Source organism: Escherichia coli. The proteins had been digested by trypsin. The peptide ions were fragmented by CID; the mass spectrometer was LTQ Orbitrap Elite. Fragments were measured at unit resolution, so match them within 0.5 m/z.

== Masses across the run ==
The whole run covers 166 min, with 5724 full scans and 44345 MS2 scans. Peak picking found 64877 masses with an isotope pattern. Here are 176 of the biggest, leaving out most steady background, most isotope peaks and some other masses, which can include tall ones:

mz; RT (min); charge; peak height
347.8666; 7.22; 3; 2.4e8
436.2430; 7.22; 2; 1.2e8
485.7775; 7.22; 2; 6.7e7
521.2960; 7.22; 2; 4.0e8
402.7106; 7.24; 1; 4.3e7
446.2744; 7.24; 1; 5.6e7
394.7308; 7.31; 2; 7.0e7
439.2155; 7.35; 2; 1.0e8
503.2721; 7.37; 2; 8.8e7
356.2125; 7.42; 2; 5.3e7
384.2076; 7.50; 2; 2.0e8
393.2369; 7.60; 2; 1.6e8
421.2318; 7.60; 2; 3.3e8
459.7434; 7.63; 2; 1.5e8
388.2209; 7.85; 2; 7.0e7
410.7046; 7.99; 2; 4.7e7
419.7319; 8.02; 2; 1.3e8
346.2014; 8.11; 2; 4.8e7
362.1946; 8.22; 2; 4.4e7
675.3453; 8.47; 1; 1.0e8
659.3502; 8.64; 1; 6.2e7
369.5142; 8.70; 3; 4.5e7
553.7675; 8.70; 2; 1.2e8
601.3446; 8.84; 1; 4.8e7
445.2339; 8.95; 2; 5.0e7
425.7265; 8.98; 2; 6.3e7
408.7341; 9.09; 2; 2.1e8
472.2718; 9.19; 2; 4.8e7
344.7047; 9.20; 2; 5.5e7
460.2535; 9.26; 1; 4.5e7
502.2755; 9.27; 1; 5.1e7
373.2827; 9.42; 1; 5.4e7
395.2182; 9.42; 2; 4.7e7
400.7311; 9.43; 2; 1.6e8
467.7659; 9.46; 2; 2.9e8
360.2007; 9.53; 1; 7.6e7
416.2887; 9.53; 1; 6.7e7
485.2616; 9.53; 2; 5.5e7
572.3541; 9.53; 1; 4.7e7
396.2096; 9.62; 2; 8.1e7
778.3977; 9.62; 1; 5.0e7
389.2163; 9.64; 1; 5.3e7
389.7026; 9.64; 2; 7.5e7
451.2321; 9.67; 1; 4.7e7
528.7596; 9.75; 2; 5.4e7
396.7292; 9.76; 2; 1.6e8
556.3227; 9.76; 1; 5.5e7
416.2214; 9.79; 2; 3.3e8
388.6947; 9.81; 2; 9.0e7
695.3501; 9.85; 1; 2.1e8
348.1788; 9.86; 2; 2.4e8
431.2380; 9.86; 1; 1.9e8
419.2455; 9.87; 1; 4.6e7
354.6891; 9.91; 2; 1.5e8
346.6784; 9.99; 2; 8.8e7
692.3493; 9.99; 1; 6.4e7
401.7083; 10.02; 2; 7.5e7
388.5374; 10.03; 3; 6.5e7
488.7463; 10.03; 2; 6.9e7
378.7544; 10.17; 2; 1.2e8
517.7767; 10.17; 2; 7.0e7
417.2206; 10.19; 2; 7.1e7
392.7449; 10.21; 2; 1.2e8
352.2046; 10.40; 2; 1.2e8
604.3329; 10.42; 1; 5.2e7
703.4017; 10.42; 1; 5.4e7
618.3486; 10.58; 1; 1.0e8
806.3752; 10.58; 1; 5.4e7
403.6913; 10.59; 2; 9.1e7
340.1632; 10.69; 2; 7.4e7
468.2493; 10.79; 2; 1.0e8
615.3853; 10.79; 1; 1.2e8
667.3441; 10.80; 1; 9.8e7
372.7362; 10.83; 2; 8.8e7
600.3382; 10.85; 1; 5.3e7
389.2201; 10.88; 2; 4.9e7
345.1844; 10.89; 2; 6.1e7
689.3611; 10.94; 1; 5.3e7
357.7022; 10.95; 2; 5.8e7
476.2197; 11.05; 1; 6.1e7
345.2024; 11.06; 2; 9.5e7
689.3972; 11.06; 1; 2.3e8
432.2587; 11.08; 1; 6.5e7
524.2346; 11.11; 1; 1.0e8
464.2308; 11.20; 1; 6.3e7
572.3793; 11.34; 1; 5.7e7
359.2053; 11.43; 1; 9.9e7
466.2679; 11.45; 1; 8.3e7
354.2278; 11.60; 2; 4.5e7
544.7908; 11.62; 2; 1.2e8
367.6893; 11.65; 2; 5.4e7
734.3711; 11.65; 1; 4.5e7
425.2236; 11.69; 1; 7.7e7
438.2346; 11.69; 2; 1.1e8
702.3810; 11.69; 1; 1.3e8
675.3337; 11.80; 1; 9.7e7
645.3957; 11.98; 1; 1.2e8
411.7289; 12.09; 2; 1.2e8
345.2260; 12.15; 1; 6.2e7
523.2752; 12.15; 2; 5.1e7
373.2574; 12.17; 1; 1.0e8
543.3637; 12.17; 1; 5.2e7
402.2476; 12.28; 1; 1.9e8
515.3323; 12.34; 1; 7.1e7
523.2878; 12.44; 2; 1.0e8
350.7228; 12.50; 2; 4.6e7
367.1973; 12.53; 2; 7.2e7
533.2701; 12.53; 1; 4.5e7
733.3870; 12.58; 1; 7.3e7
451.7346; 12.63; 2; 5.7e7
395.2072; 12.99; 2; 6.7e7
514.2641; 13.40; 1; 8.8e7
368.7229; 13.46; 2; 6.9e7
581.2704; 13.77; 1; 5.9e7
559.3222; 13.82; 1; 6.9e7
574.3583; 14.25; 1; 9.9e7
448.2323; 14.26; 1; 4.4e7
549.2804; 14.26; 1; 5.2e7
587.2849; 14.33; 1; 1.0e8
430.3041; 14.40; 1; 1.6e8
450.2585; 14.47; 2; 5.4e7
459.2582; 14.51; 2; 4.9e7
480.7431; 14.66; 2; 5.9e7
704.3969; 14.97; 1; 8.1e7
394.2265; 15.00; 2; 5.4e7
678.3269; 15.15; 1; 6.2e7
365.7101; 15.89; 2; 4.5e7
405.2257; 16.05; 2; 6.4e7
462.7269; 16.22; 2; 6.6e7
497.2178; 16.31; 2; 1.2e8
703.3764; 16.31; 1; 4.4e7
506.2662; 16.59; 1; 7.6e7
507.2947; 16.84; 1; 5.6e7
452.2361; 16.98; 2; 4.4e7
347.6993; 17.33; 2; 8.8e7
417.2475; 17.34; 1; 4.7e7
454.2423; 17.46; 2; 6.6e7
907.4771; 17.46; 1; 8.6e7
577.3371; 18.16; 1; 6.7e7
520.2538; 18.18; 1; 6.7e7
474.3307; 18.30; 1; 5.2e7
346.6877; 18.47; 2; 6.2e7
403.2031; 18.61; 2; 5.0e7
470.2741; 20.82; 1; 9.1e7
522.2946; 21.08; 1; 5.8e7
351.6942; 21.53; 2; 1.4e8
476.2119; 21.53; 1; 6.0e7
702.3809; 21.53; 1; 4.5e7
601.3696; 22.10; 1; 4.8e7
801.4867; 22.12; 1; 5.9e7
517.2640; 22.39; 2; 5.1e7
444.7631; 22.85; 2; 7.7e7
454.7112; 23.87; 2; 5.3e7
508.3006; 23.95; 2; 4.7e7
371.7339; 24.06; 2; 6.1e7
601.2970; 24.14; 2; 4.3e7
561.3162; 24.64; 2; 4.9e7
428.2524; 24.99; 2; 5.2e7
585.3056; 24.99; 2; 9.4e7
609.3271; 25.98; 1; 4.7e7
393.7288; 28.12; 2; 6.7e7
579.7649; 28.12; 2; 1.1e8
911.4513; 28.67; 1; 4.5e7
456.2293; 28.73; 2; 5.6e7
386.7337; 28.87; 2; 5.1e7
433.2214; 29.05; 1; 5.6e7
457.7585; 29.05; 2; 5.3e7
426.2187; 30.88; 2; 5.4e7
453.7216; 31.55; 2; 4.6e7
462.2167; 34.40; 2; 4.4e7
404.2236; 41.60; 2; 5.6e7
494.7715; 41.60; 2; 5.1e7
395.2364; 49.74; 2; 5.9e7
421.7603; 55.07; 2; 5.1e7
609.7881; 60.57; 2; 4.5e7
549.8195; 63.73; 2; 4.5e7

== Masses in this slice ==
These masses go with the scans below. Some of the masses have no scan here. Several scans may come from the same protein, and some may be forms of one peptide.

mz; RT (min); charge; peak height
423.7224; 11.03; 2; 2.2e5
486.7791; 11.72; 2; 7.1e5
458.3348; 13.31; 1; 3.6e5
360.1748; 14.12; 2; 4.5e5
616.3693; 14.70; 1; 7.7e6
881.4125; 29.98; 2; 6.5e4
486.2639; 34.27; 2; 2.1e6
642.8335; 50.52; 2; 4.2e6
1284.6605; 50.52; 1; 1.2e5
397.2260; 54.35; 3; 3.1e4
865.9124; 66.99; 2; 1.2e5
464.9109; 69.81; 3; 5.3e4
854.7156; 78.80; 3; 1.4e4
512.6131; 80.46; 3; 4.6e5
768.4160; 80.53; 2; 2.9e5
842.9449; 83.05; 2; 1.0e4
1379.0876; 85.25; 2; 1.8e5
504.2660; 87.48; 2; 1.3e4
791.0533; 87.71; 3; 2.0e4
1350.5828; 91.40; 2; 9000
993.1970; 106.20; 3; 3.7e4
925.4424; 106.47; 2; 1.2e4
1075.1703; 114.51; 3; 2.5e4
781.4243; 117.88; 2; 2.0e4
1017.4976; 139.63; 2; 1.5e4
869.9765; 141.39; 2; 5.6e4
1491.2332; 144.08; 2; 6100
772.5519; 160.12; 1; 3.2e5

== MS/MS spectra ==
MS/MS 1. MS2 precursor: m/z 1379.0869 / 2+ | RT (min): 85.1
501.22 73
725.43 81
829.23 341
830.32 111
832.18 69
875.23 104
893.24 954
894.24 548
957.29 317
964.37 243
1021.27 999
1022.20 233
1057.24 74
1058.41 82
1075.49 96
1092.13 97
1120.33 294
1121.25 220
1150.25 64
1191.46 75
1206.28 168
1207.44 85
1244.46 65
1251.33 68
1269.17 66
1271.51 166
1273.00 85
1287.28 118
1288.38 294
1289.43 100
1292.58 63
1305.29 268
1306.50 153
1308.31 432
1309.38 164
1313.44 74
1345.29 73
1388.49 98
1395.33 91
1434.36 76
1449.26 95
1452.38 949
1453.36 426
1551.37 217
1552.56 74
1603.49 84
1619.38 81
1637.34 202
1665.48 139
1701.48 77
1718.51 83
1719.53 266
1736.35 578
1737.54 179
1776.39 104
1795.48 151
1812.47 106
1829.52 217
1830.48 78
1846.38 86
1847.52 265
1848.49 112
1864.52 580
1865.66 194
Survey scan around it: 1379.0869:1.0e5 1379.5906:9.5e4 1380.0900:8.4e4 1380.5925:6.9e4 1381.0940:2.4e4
Candidate sequences:
1. NVGSFDNNDENVGSGMVGAPAC[+57.0215]GDVM[+15.9949]K - 0.99
From: Iron-sulfur cluster assembly scaffold protein IscU (iscU, P0ACD6)
Fragment ions: 1021.27 = y10, 893.24 = y8, 1452.38 = y15, 1864.52 = b19, 1736.35 = b17, 894.24 = y8 M+1, 1308.31 = y13, 1453.36 = y15 M+1, 1120.33 = y11, 1288.38 = b12-NH3, 1305.29 = b12, 1719.53 = b17-NH3, 1847.52 = b19-NH3, 964.37 = y9, 1022.20 = y10 M+1, 1121.25 = y11 M+1, 1551.37 = y16, 1637.34 = b16, 1865.66 = b19 M+1, 1737.54 = b17 M+1, 1206.28 = b11, 1309.38 = y13 M+1, 1665.48 = y17, 1287.28 = b12-H2O, 1848.49 = b19-NH3 M+1, 875.23 = y8-H2O, 1289.43 = b12-NH3 M+1, 1092.13 = b10, 1449.26 = b14, 1395.33 = y14, 1207.44 = b11 M+1, 1718.51 = b17-H2O, 1619.38 = b16-H2O, 1434.36 = y15-H2O, 1191.46 = y23-H2O 2+, 1552.56 = y16 M+1, 1345.29 = b13-NH3, 1251.33 = y12

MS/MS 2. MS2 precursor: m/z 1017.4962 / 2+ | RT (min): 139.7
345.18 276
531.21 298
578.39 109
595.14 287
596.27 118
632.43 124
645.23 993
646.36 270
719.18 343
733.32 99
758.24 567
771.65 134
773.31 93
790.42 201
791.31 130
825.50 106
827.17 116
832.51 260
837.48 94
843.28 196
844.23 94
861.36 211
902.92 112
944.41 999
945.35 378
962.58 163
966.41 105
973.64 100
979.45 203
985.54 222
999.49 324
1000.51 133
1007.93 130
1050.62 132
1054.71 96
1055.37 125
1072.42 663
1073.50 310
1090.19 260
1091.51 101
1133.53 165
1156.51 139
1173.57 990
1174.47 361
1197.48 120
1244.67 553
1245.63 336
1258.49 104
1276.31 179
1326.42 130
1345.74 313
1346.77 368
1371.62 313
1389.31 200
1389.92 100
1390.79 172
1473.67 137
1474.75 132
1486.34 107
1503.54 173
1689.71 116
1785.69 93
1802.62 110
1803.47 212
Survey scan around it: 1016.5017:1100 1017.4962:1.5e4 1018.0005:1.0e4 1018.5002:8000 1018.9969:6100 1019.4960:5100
Candidate sequences:
1. TQSDEQTATQWINWLGR - 0.99
From: Inner membrane protein YejM (yejM, P0AD29)
Fragment ions: 944.41 = y7, 645.23 = y5, 1173.57 = y9, 1072.42 = y8, 758.24 = y6, 1244.67 = y10, 945.35 = y7 M+1, 1174.47 = y9 M+1, 1245.63 = y10 M+1, 1371.62 = b12-H2O, 1345.74 = y11, 1073.50 = y8 M+1, 531.21 = y4, 345.18 = y3, 646.36 = y5 M+1, 1090.19 = b10, 861.36 = b8, 790.42 = b7, 843.28 = b8-H2O, 1276.31 = b11, 1503.54 = b13, 1156.51 = y9-NH3, 1473.67 = y12, 1474.75 = y12 M+1, 791.31 = b7 M+1, 1055.37 = y8-NH3, 1689.71 = b14, 902.92 = y15 2+, 1802.62 = b15, 578.39 = y9-H2O 2+, 1258.49 = b11-H2O, 773.31 = b7-NH3, 1785.69 = b15-NH3

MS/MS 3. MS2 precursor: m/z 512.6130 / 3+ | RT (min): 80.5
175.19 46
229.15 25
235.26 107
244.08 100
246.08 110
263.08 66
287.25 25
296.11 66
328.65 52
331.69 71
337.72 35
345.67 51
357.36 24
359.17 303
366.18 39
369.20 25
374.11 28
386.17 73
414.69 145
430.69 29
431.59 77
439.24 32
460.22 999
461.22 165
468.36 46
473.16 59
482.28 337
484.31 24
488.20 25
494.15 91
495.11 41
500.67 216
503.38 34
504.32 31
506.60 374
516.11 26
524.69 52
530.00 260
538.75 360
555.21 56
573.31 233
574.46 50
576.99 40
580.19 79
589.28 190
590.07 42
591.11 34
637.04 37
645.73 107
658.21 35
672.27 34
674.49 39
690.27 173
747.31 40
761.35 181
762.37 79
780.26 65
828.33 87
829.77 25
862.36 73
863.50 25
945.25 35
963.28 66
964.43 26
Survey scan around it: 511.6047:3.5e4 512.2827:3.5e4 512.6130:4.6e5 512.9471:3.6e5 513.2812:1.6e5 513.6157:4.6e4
Candidate sequences:
1. DIHGAPVGDTLTLAR - 0.99
From: Elongation factor 4 (lepA, P60787)
Fragment ions: 460.22 = y4, 506.60 = p-H2O 3+, 538.75 = b11 2+, 482.28 = b10 2+, 359.17 = y3, 530.00 = b11-H2O 2+, 573.31 = y5, 589.28 = b12 2+, 690.27 = b7, 461.22 = y4 M+1, 414.69 = y8-H2O 2+, 246.08 = y2, 645.73 = b13 2+, 494.15 = b5, 862.36 = b9, 296.11 = b6 2+, 345.67 = b7 2+, 574.46 = y5 M+1, 175.19 = y1, 495.11 = b5 M+1, 747.31 = b8, 674.49 = y6, 366.18 = b3, 374.11 = b8 2+, 863.50 = b9 M+1

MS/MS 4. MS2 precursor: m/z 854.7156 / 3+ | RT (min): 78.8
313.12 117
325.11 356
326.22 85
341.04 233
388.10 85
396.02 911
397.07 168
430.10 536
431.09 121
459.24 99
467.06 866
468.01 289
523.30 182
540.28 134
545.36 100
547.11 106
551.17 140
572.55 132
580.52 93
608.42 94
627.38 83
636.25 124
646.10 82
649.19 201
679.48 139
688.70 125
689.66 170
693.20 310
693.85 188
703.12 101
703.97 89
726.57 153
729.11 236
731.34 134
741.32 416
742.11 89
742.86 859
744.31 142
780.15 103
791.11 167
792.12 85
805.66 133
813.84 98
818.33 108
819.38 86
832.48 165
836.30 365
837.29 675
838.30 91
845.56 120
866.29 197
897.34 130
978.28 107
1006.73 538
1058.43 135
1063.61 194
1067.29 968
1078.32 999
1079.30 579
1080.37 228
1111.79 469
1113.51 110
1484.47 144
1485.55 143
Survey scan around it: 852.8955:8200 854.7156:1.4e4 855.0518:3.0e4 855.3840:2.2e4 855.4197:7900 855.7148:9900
Candidate sequences:
1. [-17.0265]-QTGAPLGMQHEHDVPDYASDPEGK - 0.99
From: Deferrochelatase (efeB, P31545)
Fragment ions: 1078.32 = y10, 1067.29 = b20 2+, 742.86 = b14 2+, 1079.30 = y10 M+1, 1006.73 = y18 2+, 430.10 = y4, 1111.79 = y20 2+, 741.32 = y20 3+, 693.20 = b13 2+, 341.04 = b4, 866.29 = y8, 791.11 = b15 2+, 1484.47 = b14, 1485.55 = b14 M+1, 551.17 = b6, 636.25 = b12 2+, 431.09 = y4 M+1, 978.28 = y17 2+, 780.15 = y14 2+, 703.12 = y7, 545.36 = y5

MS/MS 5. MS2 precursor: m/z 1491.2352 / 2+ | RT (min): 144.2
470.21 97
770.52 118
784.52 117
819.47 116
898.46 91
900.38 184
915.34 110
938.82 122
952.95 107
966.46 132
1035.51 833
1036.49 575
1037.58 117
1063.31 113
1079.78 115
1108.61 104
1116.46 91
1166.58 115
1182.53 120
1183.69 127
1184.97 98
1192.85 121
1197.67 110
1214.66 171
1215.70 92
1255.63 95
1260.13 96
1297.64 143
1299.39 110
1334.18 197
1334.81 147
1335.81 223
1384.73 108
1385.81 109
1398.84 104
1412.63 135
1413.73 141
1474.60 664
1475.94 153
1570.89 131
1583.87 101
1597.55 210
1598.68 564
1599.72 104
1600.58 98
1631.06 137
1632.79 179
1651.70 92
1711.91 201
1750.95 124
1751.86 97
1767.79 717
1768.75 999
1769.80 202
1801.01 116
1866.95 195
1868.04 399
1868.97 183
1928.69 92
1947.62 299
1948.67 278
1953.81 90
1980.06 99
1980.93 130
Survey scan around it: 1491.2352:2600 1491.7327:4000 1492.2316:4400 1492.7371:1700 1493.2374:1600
Candidate sequences:
1. EGQPGEWMSLVGLNADDFPPANEPVIAK - 0.99
From: 8-oxo-dGTP diphosphatase (mutT, P08337)
Fragment ions: 1035.51 = y10, 1767.79 = y17, 1036.49 = y10 M+1, 1334.18 = y25 2+, 1866.95 = y18, 1297.64 = y12, 1413.73 = y13 M+1, 1412.63 = y13, 1980.93 = y19 M+1, 1183.69 = y22-H2O 2+, 1182.53 = y11, 770.52 = y7, 915.34 = b8, 1385.81 = b13 M+1, 1384.73 = b13, 1980.06 = y19

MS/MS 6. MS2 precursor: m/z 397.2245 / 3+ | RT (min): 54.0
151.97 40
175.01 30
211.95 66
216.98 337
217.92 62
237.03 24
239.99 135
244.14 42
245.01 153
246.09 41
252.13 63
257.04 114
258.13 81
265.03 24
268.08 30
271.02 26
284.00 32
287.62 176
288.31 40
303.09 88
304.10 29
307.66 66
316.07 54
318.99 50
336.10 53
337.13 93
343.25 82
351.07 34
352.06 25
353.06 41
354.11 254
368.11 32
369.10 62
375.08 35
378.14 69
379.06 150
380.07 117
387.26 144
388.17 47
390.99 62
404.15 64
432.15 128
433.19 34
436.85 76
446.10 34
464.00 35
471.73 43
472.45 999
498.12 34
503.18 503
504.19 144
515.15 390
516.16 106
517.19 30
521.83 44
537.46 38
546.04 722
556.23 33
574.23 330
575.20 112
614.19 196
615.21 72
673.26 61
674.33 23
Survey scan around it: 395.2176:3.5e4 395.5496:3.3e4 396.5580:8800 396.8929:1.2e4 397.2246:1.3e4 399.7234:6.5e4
Candidate sequences:
1. SQSDSAVVRIK - 0.90
From: Efflux pump membrane transporter (Z2508, A0A7Z2F941)
Fragment ions: 515.15 = y4, 614.19 = y5, 516.16 = y4 M+1, 303.09 = b3, 343.25 = y6 2+, 615.21 = y5 M+1

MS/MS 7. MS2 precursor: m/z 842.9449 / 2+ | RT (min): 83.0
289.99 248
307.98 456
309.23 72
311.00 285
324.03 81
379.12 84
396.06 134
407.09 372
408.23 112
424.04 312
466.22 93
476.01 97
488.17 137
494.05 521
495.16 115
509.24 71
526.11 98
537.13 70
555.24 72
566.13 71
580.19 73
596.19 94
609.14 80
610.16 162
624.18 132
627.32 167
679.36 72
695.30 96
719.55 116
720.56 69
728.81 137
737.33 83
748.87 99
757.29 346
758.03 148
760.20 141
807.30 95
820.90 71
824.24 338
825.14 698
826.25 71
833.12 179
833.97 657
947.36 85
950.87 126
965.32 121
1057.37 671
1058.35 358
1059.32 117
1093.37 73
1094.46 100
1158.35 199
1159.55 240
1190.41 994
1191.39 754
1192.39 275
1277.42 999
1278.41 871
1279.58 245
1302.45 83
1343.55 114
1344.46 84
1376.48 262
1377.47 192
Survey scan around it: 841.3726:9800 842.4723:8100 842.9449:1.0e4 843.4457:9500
Candidate sequences:
1. AVHVSPGALDAEAYGVK as its M+1 isotope - 0.99
From: Beta-lactamase (ampC, P00811)
Fragment ions: 1277.42 = y13, 1190.41 = y12, 1278.41 = y13 M+1, 1191.39 = y12 M+1, 494.05 = b5, 307.98 = b3, 407.09 = b4, 757.29 = y15 2+, 1376.48 = y14, 289.99 = b3-H2O, 1377.47 = y14 M+1, 833.12 = p-H2O 2+, 965.32 = y9, 495.16 = b5 M+1, 408.23 = b4 M+1, 476.01 = b5-H2O, 466.22 = y4 or a5, 947.36 = b10, 379.12 = a4, 737.33 = y7, 1093.37 = y11, 537.13 = y5

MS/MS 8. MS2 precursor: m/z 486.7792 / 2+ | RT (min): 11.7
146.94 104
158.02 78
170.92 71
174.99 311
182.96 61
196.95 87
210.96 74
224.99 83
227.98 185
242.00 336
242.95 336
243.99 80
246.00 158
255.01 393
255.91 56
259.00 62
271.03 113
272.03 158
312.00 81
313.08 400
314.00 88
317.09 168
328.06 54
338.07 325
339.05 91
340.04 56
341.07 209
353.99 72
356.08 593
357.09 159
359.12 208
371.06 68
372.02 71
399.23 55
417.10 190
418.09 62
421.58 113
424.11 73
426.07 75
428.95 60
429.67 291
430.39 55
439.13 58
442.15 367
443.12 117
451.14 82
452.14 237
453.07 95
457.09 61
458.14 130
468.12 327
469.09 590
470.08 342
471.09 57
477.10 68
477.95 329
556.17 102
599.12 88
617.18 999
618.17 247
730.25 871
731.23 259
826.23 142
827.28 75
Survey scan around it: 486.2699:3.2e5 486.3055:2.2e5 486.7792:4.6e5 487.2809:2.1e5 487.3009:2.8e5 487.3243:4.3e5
Candidate sequences:
1. GGKLEAGNVK - 0.99
From: Flagella basal body P-ring formation protein FlgA (flgA, P75933)
Fragment ions: 617.18 = y6, 730.25 = y7, 356.08 = b4, 242.95 = b3, 477.95 = p-H2O 2+, 468.12 = b5-NH3, 338.07 = b4-H2O, 429.67 = y8 2+, 731.23 = y7 M+1, 618.17 = y6 M+1, 417.10 = y4, 227.98 = y2-H2O, 357.09 = b4 M+1, 246.00 = y2, 826.23 = b9, 458.14 = y9 2+, 146.94 = y1, 556.17 = b6, 224.99 = b3-H2O, 827.28 = b9 M+1, 418.09 = y4 M+1, 328.06 = a4

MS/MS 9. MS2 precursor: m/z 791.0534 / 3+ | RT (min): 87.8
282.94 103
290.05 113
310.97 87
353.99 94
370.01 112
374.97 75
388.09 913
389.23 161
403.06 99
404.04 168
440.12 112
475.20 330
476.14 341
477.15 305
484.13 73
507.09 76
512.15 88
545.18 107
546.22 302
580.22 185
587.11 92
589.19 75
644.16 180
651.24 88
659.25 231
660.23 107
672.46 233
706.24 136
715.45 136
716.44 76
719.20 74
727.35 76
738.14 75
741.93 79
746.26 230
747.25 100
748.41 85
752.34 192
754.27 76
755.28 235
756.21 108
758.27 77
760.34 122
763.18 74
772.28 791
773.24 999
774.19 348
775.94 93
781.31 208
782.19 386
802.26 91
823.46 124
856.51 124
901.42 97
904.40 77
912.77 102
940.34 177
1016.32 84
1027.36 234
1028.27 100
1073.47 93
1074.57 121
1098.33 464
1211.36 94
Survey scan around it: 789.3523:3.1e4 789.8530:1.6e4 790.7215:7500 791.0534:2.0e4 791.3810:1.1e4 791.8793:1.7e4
Candidate sequences:
1. DPDALKNWSPESNQEIAATQR as its M+1 isotope - 0.99
From: Ribosomal RNA small subunit methyltransferase F (rsmF, Q8XCL9)
Fragment ions: 1098.33 = b20 2+, 475.20 = y4, 546.22 = y5, 1027.36 = b9, 672.46 = y12 2+, 659.25 = y6, 752.34 = y20 3+, 940.34 = b8, 404.04 = y3, 856.51 = b15 2+, 660.23 = y6 M+1, 912.77 = b16 2+, 1028.27 = b9 M+1, 512.15 = b5, 754.27 = b7, 484.13 = a5

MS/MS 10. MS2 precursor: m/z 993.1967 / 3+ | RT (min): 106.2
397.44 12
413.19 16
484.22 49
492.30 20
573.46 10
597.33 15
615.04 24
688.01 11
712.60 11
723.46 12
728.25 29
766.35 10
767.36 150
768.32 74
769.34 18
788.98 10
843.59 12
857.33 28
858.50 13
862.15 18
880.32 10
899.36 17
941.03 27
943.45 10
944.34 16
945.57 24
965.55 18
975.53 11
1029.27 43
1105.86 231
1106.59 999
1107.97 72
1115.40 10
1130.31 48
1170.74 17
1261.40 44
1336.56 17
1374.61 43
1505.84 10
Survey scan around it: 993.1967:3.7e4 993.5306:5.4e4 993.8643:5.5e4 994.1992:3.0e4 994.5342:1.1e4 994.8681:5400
Candidate sequences:
1. LDSM[+15.9949]INDLLVMSRNQQKNALVSETIK as its M+1 isotope - 0.30
2. LDSMINDLLVM[+15.9949]SRNQQKNALVSETIK as its M+1 isotope - 0.15
These differ only in where the modification sits.
From: Sensor protein CpxA (cpxA, P0AE84), if the peptide is right
Fragment ions under the best match: 1261.40 = b11, 1374.61 = y24 2+

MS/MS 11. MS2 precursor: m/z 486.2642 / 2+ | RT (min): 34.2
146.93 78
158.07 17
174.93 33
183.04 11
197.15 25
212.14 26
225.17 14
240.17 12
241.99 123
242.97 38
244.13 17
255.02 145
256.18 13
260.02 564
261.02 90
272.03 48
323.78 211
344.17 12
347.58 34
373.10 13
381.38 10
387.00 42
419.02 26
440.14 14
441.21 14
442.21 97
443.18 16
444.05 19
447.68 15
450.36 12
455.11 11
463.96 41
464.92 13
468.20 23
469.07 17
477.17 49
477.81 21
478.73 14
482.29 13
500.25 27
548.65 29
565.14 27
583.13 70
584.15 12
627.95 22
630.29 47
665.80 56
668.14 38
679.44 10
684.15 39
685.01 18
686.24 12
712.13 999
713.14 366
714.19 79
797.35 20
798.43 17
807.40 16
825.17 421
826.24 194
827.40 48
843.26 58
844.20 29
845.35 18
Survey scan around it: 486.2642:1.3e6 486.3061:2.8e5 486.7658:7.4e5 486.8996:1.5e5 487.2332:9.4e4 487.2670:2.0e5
Candidate sequences:
1. [-17.0265]-QVDRTELK - 0.95
From: Elongation factor 4 (lepA, P60787)
Fragment ions: 712.13 = b6, 260.02 = y2, 825.17 = b7, 713.14 = b6 M+1, 323.78 = y5 2+, 826.24 = b7 M+1, 241.99 = y2-H2O, 146.93 = y1, 583.13 = b5, 843.26 = y7-NH3, 477.17 = p-H2O 2+, 684.15 = a6, 844.20 = y7-NH3 M+1, 565.14 = b5-H2O, 584.15 = b5 M+1

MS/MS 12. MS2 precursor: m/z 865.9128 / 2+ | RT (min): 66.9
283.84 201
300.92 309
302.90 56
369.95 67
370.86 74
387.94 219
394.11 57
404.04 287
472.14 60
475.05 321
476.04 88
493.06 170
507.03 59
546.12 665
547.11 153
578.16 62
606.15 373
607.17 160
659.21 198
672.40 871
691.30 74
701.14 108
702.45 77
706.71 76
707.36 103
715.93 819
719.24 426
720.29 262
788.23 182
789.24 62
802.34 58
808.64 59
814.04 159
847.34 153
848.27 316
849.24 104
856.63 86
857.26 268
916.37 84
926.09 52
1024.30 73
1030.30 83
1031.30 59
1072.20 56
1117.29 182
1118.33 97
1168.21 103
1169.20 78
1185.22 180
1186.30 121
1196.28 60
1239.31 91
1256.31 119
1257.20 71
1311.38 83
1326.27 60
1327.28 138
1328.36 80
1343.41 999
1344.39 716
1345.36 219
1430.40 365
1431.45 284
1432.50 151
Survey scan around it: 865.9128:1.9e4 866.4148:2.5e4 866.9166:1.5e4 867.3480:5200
Candidate sequences:
1. NWSPESNQEIAATQR - 0.99
From: Ribosomal RNA small subunit methyltransferase F (rsmF, Q8XCL9)
Fragment ions: 1343.41 = y12, 672.40 = y12 2+, 715.93 = y13 2+, 1344.39 = y12 M+1, 546.12 = y5, 1430.40 = y13, 475.05 = y4, 300.92 = b2, 404.04 = y3, 1431.45 = y13 M+1, 387.94 = b3, 283.84 = b2-NH3, 659.21 = y6, 1117.29 = y10, 788.23 = y7, 1185.22 = b10, 547.11 = y5 M+1, 1327.28 = b12, 1186.30 = b10 M+1, 1256.31 = b11, 701.14 = b6, 1168.21 = b10-NH3, 1118.33 = y10 M+1, 1239.31 = b11-NH3, 476.04 = y4 M+1, 856.63 = p-H2O 2+, 916.37 = y8, 1030.30 = y9, 1328.36 = b12 M+1, 1169.20 = b10-NH3 M+1, 706.71 = y13-H2O 2+, 370.86 = b3-NH3, 1257.20 = b11 M+1, 369.95 = b3-H2O, 789.24 = y7 M+1, 808.64 = y14 2+, 1031.30 = y9 M+1, 1072.20 = b9, 302.90 = y2, 926.09 = b8-NH3

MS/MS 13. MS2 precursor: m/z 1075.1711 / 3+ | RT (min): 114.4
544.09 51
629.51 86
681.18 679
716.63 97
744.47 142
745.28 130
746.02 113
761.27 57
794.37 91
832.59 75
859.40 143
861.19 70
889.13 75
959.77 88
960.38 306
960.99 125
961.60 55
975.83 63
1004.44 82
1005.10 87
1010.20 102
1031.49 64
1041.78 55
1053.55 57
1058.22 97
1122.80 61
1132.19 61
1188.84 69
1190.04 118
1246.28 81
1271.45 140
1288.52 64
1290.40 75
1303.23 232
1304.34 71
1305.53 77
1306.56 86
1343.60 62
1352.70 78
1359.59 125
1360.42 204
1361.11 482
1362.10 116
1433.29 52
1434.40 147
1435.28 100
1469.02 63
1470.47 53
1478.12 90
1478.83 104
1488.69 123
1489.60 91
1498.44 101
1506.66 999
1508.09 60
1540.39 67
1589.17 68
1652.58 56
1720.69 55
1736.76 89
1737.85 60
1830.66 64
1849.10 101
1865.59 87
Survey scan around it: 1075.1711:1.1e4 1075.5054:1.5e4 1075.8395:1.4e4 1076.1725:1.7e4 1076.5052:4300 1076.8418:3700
Relative to scan 1, this peptide measures about 466.33 Da heavier. Recurring here: scan 1's b12 and b17. Moved by the same mass: that scan's y8 to 1359.59 (y12 here).
Candidate sequences:
1. NVGSFDNNDENVGSGMVGAPAC[+57.0215]GDVMKLQIK - 0.90
From: Iron-sulfur cluster assembly scaffold protein IscU (iscU, P0ACD6)
Fragment ions: 1506.66 = b15, 960.38 = y19 2+, 1360.42 = y26 2+, 859.40 = y7 or y16 2+, 744.47 = y14 2+, 1359.59 = y12, 794.37 = y15 2+, 1736.76 = b17, 629.51 = y5, 1004.44 = y29 3+, 1305.53 = b12, 1188.84 = y23 2+, 1031.49 = y9, 1288.52 = b12-NH3, 1737.85 = b17 M+1

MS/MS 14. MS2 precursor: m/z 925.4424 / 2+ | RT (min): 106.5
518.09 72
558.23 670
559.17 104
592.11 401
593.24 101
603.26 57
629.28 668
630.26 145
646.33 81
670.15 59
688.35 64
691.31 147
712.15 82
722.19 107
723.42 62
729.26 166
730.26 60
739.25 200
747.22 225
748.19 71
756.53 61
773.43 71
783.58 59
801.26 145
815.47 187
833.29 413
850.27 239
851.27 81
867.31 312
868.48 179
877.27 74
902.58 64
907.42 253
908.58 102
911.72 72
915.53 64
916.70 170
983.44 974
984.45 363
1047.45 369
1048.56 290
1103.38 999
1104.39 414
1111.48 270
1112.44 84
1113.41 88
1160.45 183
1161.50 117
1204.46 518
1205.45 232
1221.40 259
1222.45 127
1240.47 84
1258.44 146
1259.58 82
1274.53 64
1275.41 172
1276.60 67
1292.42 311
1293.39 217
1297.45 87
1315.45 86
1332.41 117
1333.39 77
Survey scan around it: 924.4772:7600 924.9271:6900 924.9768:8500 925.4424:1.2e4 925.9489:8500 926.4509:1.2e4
Candidate sequences:
1. FYQNWQPAWAPGTQR - 0.90
From: Beta-lactamase (ampC, P00811)
Fragment ions: 983.44 = y9, 558.23 = y5, 629.28 = y6, 1204.46 = b9-NH3, 984.45 = y9 M+1, 867.31 = b6, 1292.42 = b10, 1111.48 = y10, 1221.40 = b9, 850.27 = b6-NH3, 1205.45 = b9-NH3 M+1, 1293.39 = b10 M+1, 739.25 = b5, 815.47 = y7, 868.48 = b6 M+1, 1275.41 = b10-NH3, 630.26 = y6 M+1, 1222.45 = b9 M+1, 722.19 = b5-NH3, 559.17 = y5 M+1, 1297.45 = y11, 1112.44 = y10 M+1, 851.27 = b6-NH3 M+1, 1276.60 = b10-NH3 M+1, 1274.53 = b10-H2O

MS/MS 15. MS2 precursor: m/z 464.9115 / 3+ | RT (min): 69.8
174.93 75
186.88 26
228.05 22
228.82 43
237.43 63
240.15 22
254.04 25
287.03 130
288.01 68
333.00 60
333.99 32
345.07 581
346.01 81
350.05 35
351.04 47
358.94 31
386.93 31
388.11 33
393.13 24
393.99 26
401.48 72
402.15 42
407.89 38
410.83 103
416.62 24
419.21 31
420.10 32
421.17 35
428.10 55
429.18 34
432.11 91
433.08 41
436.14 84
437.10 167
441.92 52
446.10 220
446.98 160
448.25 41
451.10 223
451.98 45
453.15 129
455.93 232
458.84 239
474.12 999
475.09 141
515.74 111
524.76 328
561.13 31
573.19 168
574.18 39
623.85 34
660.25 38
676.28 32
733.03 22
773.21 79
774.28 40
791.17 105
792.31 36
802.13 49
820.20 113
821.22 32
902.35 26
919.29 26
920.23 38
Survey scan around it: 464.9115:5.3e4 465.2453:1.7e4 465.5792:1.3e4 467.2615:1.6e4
Candidate sequences:
1. TFPARSC[+57.0215]VEVAR - 0.90
From: 2-iminobutanoate/2-iminopropanoate deaminase (ridA, P0AF93)
Fragment ions: 474.12 = y4, 345.07 = y3, 524.76 = b9 2+, 458.84 = p-H2O 3+, 451.10 = b8-H2O 2+, 573.19 = y5 or b5, 475.09 = y4 M+1, 287.03 = b5 2+ or y5 2+, 820.20 = b7 or y7, 515.74 = b9-H2O 2+ or y9-NH3 2+, 410.83 = y7 2+ or b7 2+, 174.93 = y1, 660.25 = b6, 919.29 = b8

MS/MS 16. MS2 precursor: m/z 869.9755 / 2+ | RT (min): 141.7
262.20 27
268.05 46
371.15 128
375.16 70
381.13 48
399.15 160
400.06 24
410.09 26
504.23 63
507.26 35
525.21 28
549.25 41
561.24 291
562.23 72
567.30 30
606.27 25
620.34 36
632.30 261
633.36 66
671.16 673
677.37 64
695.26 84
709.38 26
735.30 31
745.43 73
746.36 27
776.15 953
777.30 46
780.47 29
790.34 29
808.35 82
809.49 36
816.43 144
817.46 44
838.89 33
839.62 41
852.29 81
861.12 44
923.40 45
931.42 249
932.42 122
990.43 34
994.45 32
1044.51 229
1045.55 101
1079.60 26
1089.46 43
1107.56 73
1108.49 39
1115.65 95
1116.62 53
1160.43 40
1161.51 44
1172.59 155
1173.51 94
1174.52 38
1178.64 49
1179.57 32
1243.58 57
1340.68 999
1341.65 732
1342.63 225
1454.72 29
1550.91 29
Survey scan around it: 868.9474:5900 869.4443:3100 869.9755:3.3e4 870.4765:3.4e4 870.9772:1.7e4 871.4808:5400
Candidate sequences:
1. TSPLPAGAIDALAGELSR - 0.99
From: DNA damage-inducible protein I (dinI, P0ABR3)
Fragment ions: 1340.68 = y14, 776.15 = y16 2+, 1341.65 = y14 M+1, 671.16 = y14 2+, 561.24 = y5, 632.30 = y6, 931.42 = y9, 1044.51 = y10, 399.15 = b4, 1172.59 = y12, 816.43 = y8, 371.15 = a4, 932.42 = y9 M+1, 1045.55 = y10 M+1, 1115.65 = y11, 1173.51 = y12 M+1, 695.26 = b8, 808.35 = b9, 745.43 = y7, 1107.56 = b12, 562.23 = y5 M+1, 375.16 = y3, 633.36 = y6 M+1, 677.37 = b8-H2O, 504.23 = y4, 1243.58 = y13, 1116.62 = y11 M+1, 1178.64 = b13, 381.13 = b4-H2O, 268.05 = b3-H2O, 923.40 = b10, 817.46 = y8 M+1, 1089.46 = b12-H2O, 549.25 = b6-H2O, 1108.49 = b12 M+1, 809.49 = b9 M+1, 1179.57 = b13 M+1, 994.45 = b11, 567.30 = b6, 780.47 = a9, 790.34 = b9-H2O, 1550.91 = y16, 262.20 = y2, 746.36 = y7 M+1, 1079.60 = a12, 606.27 = b7-H2O, 400.06 = b4 M+1

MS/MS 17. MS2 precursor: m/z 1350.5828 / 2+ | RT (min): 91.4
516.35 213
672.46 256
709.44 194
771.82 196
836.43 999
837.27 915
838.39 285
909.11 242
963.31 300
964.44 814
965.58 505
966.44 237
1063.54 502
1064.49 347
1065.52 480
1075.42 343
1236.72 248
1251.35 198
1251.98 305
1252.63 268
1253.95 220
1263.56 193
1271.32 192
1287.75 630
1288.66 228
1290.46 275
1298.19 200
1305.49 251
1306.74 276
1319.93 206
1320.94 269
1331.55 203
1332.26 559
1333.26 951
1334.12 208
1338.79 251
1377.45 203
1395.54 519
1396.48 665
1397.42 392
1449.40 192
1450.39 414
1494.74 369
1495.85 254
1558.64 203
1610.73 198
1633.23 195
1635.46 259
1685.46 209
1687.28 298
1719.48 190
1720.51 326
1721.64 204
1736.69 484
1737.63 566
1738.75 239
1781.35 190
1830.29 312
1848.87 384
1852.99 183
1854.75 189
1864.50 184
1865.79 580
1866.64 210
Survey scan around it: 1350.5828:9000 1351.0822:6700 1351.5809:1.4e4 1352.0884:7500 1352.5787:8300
Compared with scan 1, this peptide measures about 57.01 Da lighter. Shared peaks include that scan's b12 and b17. Shifted by that mass: scan 1's y8 to 836.43, y10 to 964.44, y11 to 1063.54, y15 to 1395.54, y16 to 1494.74.
Candidate sequences:
1. NVGSFDNNDENVGSGMVGAPACGDVM[+15.9949]K - 0.90
From: Iron-sulfur cluster assembly scaffold protein IscU (iscU, P0ACD6)
Fragment ions: 836.43 = y8, 964.44 = y10, 1737.63 = y18, 1395.54 = y15, 965.58 = y10 M+1, 1063.54 = y11, 1736.69 = b17, 1494.74 = y16, 1064.49 = y11 M+1, 1075.42 = b10-NH3, 963.31 = b9, 1495.85 = y16 M+1, 1305.49 = b12, 1738.75 = y18 M+1

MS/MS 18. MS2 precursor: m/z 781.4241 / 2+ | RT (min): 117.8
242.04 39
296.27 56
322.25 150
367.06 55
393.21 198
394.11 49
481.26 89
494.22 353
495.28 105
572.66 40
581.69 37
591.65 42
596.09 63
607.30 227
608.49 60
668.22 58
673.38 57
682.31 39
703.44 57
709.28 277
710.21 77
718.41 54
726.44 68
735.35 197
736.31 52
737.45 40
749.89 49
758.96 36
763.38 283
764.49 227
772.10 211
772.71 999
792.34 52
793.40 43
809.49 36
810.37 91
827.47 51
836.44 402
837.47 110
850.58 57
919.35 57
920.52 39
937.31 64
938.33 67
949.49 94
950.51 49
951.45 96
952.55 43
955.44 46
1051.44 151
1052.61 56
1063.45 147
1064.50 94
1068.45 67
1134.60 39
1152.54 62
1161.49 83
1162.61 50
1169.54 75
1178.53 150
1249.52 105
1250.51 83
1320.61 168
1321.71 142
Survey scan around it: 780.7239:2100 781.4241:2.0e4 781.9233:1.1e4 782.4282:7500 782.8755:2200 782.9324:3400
Candidate sequences:
1. QIAADNLTQLTAFR - 0.99
From: Adenine DNA glycosylase (mutY, P17802)
Fragment ions: 772.71 = p-H2O 2+, 836.44 = y7, 494.22 = y4, 709.28 = b7-NH3, 607.30 = y5, 393.21 = y3, 735.35 = y6, 1320.61 = y12, 1051.44 = b10-NH3, 1178.53 = y10, 322.25 = y2, 1063.45 = y9, 1321.71 = y12 M+1, 837.47 = y7 M+1, 1249.52 = y11, 495.28 = y4 M+1, 949.49 = y8, 1064.50 = y9 M+1, 810.37 = b8-NH3, 481.26 = b5-H2O, 1161.49 = y10-NH3, 1250.51 = y11 M+1, 710.21 = b7-NH3 M+1, 1169.54 = b11, 726.44 = b7, 1068.45 = b10, 938.33 = b9-NH3, 596.09 = b6-NH3, 1152.54 = b11-NH3, 608.49 = y5 M+1, 1052.61 = b10-NH3 M+1, 367.06 = b4-NH3, 718.41 = y6-NH3, 736.31 = y6 M+1, 827.47 = b8, 1162.61 = y10-NH3 M+1, 394.11 = y3 M+1, 950.51 = y8 M+1, 955.44 = b9, 242.04 = b2, 809.49 = b8-H2O

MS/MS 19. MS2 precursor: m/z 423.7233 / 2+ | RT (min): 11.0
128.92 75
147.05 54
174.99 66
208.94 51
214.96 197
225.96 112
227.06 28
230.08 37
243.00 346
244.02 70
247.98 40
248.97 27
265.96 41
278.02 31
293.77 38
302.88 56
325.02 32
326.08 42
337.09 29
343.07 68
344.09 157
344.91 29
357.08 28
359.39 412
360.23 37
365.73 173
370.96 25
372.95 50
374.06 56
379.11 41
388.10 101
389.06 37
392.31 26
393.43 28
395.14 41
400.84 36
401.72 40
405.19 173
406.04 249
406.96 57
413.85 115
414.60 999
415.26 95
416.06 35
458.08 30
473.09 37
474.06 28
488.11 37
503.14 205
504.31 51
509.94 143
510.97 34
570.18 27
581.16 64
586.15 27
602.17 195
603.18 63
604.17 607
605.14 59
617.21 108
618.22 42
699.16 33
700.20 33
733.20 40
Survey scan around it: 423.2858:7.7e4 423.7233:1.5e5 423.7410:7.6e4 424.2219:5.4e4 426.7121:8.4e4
Candidate sequences:
1. IETEAQR - 0.99
From: Sensor protein CpxA (cpxA, P0AE84)
Fragment ions: 414.60 = p-H2O 2+, 604.17 = y5, 243.00 = b2, 503.14 = y4, 214.96 = a2, 344.09 = b3, 225.96 = b2-NH3, 174.99 = y1, 605.14 = y5 M+1, 374.06 = y3, 504.31 = y4 M+1, 326.08 = b3-H2O, 733.20 = y6, 473.09 = b4, 357.08 = y3-NH3, 586.15 = y5-H2O

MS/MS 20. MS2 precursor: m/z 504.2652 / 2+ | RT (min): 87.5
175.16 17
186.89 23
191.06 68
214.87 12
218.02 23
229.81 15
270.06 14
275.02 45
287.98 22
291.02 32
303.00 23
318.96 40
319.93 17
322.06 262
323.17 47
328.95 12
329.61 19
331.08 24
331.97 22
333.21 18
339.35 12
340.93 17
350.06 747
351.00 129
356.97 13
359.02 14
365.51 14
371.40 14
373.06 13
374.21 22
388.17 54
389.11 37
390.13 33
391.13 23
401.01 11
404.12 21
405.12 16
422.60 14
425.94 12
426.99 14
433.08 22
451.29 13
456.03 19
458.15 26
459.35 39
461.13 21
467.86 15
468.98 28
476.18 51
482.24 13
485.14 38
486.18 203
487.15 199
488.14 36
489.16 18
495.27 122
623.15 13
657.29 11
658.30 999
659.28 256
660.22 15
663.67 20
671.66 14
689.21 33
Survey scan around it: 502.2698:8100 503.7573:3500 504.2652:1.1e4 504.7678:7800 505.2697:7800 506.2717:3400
Candidate sequences:
1. YWPELTAK - 0.85
From: Beta-lactamase (ampC, P00811)
Fragment ions: 658.30 = y6, 350.06 = b2, 322.06 = a2, 659.28 = y6 M+1, 351.00 = b2 M+1, 495.27 = p-H2O 2+, 689.21 = b5, 218.02 = y2

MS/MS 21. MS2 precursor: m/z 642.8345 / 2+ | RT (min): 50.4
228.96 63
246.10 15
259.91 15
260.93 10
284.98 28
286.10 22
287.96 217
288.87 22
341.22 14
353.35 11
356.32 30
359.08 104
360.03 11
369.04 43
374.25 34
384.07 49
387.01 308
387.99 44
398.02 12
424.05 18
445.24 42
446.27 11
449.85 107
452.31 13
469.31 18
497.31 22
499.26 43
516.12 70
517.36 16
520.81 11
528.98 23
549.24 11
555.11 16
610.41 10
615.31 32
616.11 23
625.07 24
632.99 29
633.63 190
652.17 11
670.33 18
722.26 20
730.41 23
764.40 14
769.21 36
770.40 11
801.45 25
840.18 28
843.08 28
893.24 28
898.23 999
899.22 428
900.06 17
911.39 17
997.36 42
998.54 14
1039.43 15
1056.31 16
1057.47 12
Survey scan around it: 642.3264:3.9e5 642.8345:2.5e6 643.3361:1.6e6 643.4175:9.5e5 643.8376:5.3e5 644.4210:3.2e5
Candidate sequences:
1. TGEVPADVAAQAR - 0.99
From: 2-iminobutanoate/2-iminopropanoate deaminase (ridA, P0AF93)
Fragment ions: 898.23 = y9, 899.22 = y9 M+1, 387.01 = b4, 287.96 = b3, 633.63 = p-H2O 2+, 449.85 = y9 2+, 359.08 = a4, 516.12 = y5, 228.96 = y2-NH3, 387.99 = b4 M+1, 369.04 = b4-H2O, 445.24 = y4, 997.36 = y10, 769.21 = b8, 374.25 = y3, 615.31 = y6, 840.18 = b9, 893.24 = b10-H2O, 801.45 = y8, 730.41 = y7, 998.54 = y10 M+1, 446.27 = y4 M+1, 770.40 = b8 M+1

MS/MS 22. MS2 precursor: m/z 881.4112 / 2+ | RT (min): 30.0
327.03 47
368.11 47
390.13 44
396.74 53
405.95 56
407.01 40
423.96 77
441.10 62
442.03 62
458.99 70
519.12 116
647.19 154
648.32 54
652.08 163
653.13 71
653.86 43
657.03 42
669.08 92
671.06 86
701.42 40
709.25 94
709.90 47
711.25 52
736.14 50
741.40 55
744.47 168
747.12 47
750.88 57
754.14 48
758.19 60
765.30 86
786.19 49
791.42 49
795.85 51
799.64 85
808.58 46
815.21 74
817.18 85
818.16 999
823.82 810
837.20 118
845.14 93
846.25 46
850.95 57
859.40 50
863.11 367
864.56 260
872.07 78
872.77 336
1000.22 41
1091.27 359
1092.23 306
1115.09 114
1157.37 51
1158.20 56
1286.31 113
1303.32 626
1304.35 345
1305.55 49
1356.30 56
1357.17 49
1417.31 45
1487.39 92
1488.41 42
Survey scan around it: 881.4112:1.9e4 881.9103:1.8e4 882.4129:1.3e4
Candidate sequences:
1. DGTANPDSQNDKLMQK - 0.99
From: Deferrochelatase (efeB, P31545)
Fragment ions: 823.82 = y15 2+, 1303.32 = y11, 1091.27 = y9, 1304.35 = y11 M+1, 1092.23 = y9 M+1, 744.47 = y13 2+ or b14 2+, 652.08 = y11 2+, 647.19 = y5, 519.12 = y4, 1115.09 = b11, 1286.31 = y11-NH3, 709.25 = y12 2+, 1487.39 = b14, 671.06 = b7, 458.99 = b5, 441.10 = b5-H2O, 758.19 = b8, 1356.30 = b13, 405.95 = y3, 648.32 = y5 M+1, 1357.17 = b13 M+1, 327.03 = b4-H2O, 1000.22 = b10

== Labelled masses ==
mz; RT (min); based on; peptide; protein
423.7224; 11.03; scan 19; IETEAQR; cpxA
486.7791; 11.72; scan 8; GGKLEAGNVK; flgA
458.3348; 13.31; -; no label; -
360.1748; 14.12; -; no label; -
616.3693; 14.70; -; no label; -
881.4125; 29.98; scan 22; DGTANPDSQNDKLMQK; efeB
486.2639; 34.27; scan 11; [-17.0265]-QVDRTELK; lepA
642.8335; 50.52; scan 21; TGEVPADVAAQAR; ridA
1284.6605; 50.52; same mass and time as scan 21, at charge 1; TGEVPADVAAQAR; ridA
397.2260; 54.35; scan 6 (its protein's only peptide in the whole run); SQSDSAVVRIK; Efflux pump membrane transporter (A0A7Z2F941) (rests on one peptide)
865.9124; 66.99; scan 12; NWSPESNQEIAATQR; rsmF
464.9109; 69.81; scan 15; TFPARSC[+57.0215]VEVAR; ridA
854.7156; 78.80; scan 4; [-17.0265]-QTGAPLGMQHEHDVPDYASDPEGK; efeB
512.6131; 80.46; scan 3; DIHGAPVGDTLTLAR; lepA
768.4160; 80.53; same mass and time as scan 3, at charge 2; DIHGAPVGDTLTLAR; lepA
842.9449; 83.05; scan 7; AVHVSPGALDAEAYGVK as its M+1 isotope; ampC
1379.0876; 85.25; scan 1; NVGSFDNNDENVGSGMVGAPAC[+57.0215]GDVM[+15.9949]K; iscU
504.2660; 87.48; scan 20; YWPELTAK; ampC
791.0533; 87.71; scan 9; DPDALKNWSPESNQEIAATQR as its M+1 isotope; rsmF
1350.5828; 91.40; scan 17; NVGSFDNNDENVGSGMVGAPACGDVM[+15.9949]K; iscU
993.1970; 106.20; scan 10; LDSM[+15.9949]INDLLVMSRNQQKNALVSETIK as its M+1 isotope (only a guess); cpxA, if the peptide is right
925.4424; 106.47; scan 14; FYQNWQPAWAPGTQR; ampC
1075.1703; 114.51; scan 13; NVGSFDNNDENVGSGMVGAPAC[+57.0215]GDVMKLQIK; iscU
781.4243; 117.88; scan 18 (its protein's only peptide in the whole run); QIAADNLTQLTAFR; mutY (rests on one peptide)
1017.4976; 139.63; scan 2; TQSDEQTATQWINWLGR; yejM
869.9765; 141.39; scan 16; TSPLPAGAIDALAGELSR; dinI
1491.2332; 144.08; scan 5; EGQPGEWMSLVGLNADDFPPANEPVIAK; mutT
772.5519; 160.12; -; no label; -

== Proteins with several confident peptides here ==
- Scans 1, 13 and 17: 2 peptides of Iron-sulfur cluster assembly scaffold protein IscU (iscU, P0ACD6). These scans cover residues 16-46 of its 128 residues.
- Scans 3 and 11: 2 peptides of Elongation factor 4 (lepA, P60787). These scans cover residues 244-251 and 264-278 of its 599 residues.
- Scans 4 and 22: 2 peptides of Deferrochelatase (efeB, P31545). These scans cover residues 235-250 and 299-322 of its 423 residues.
- Scans 7, 14 and 20: 3 peptides of Beta-lactamase (ampC, P00811). These scans cover residues 108-115, 150-164 and 224-240 of its 377 residues.
- Scans 9 and 12: 2 peptides of Ribosomal RNA small subunit methyltransferase F (rsmF, Q8XCL9). These scans cover residues 206-226 of its 479 residues.
- Scans 15 and 21: 2 peptides of 2-iminobutanoate/2-iminopropanoate deaminase (ridA, P0AF93). These scans cover residues 39-51 and 101-112 of its 128 residues.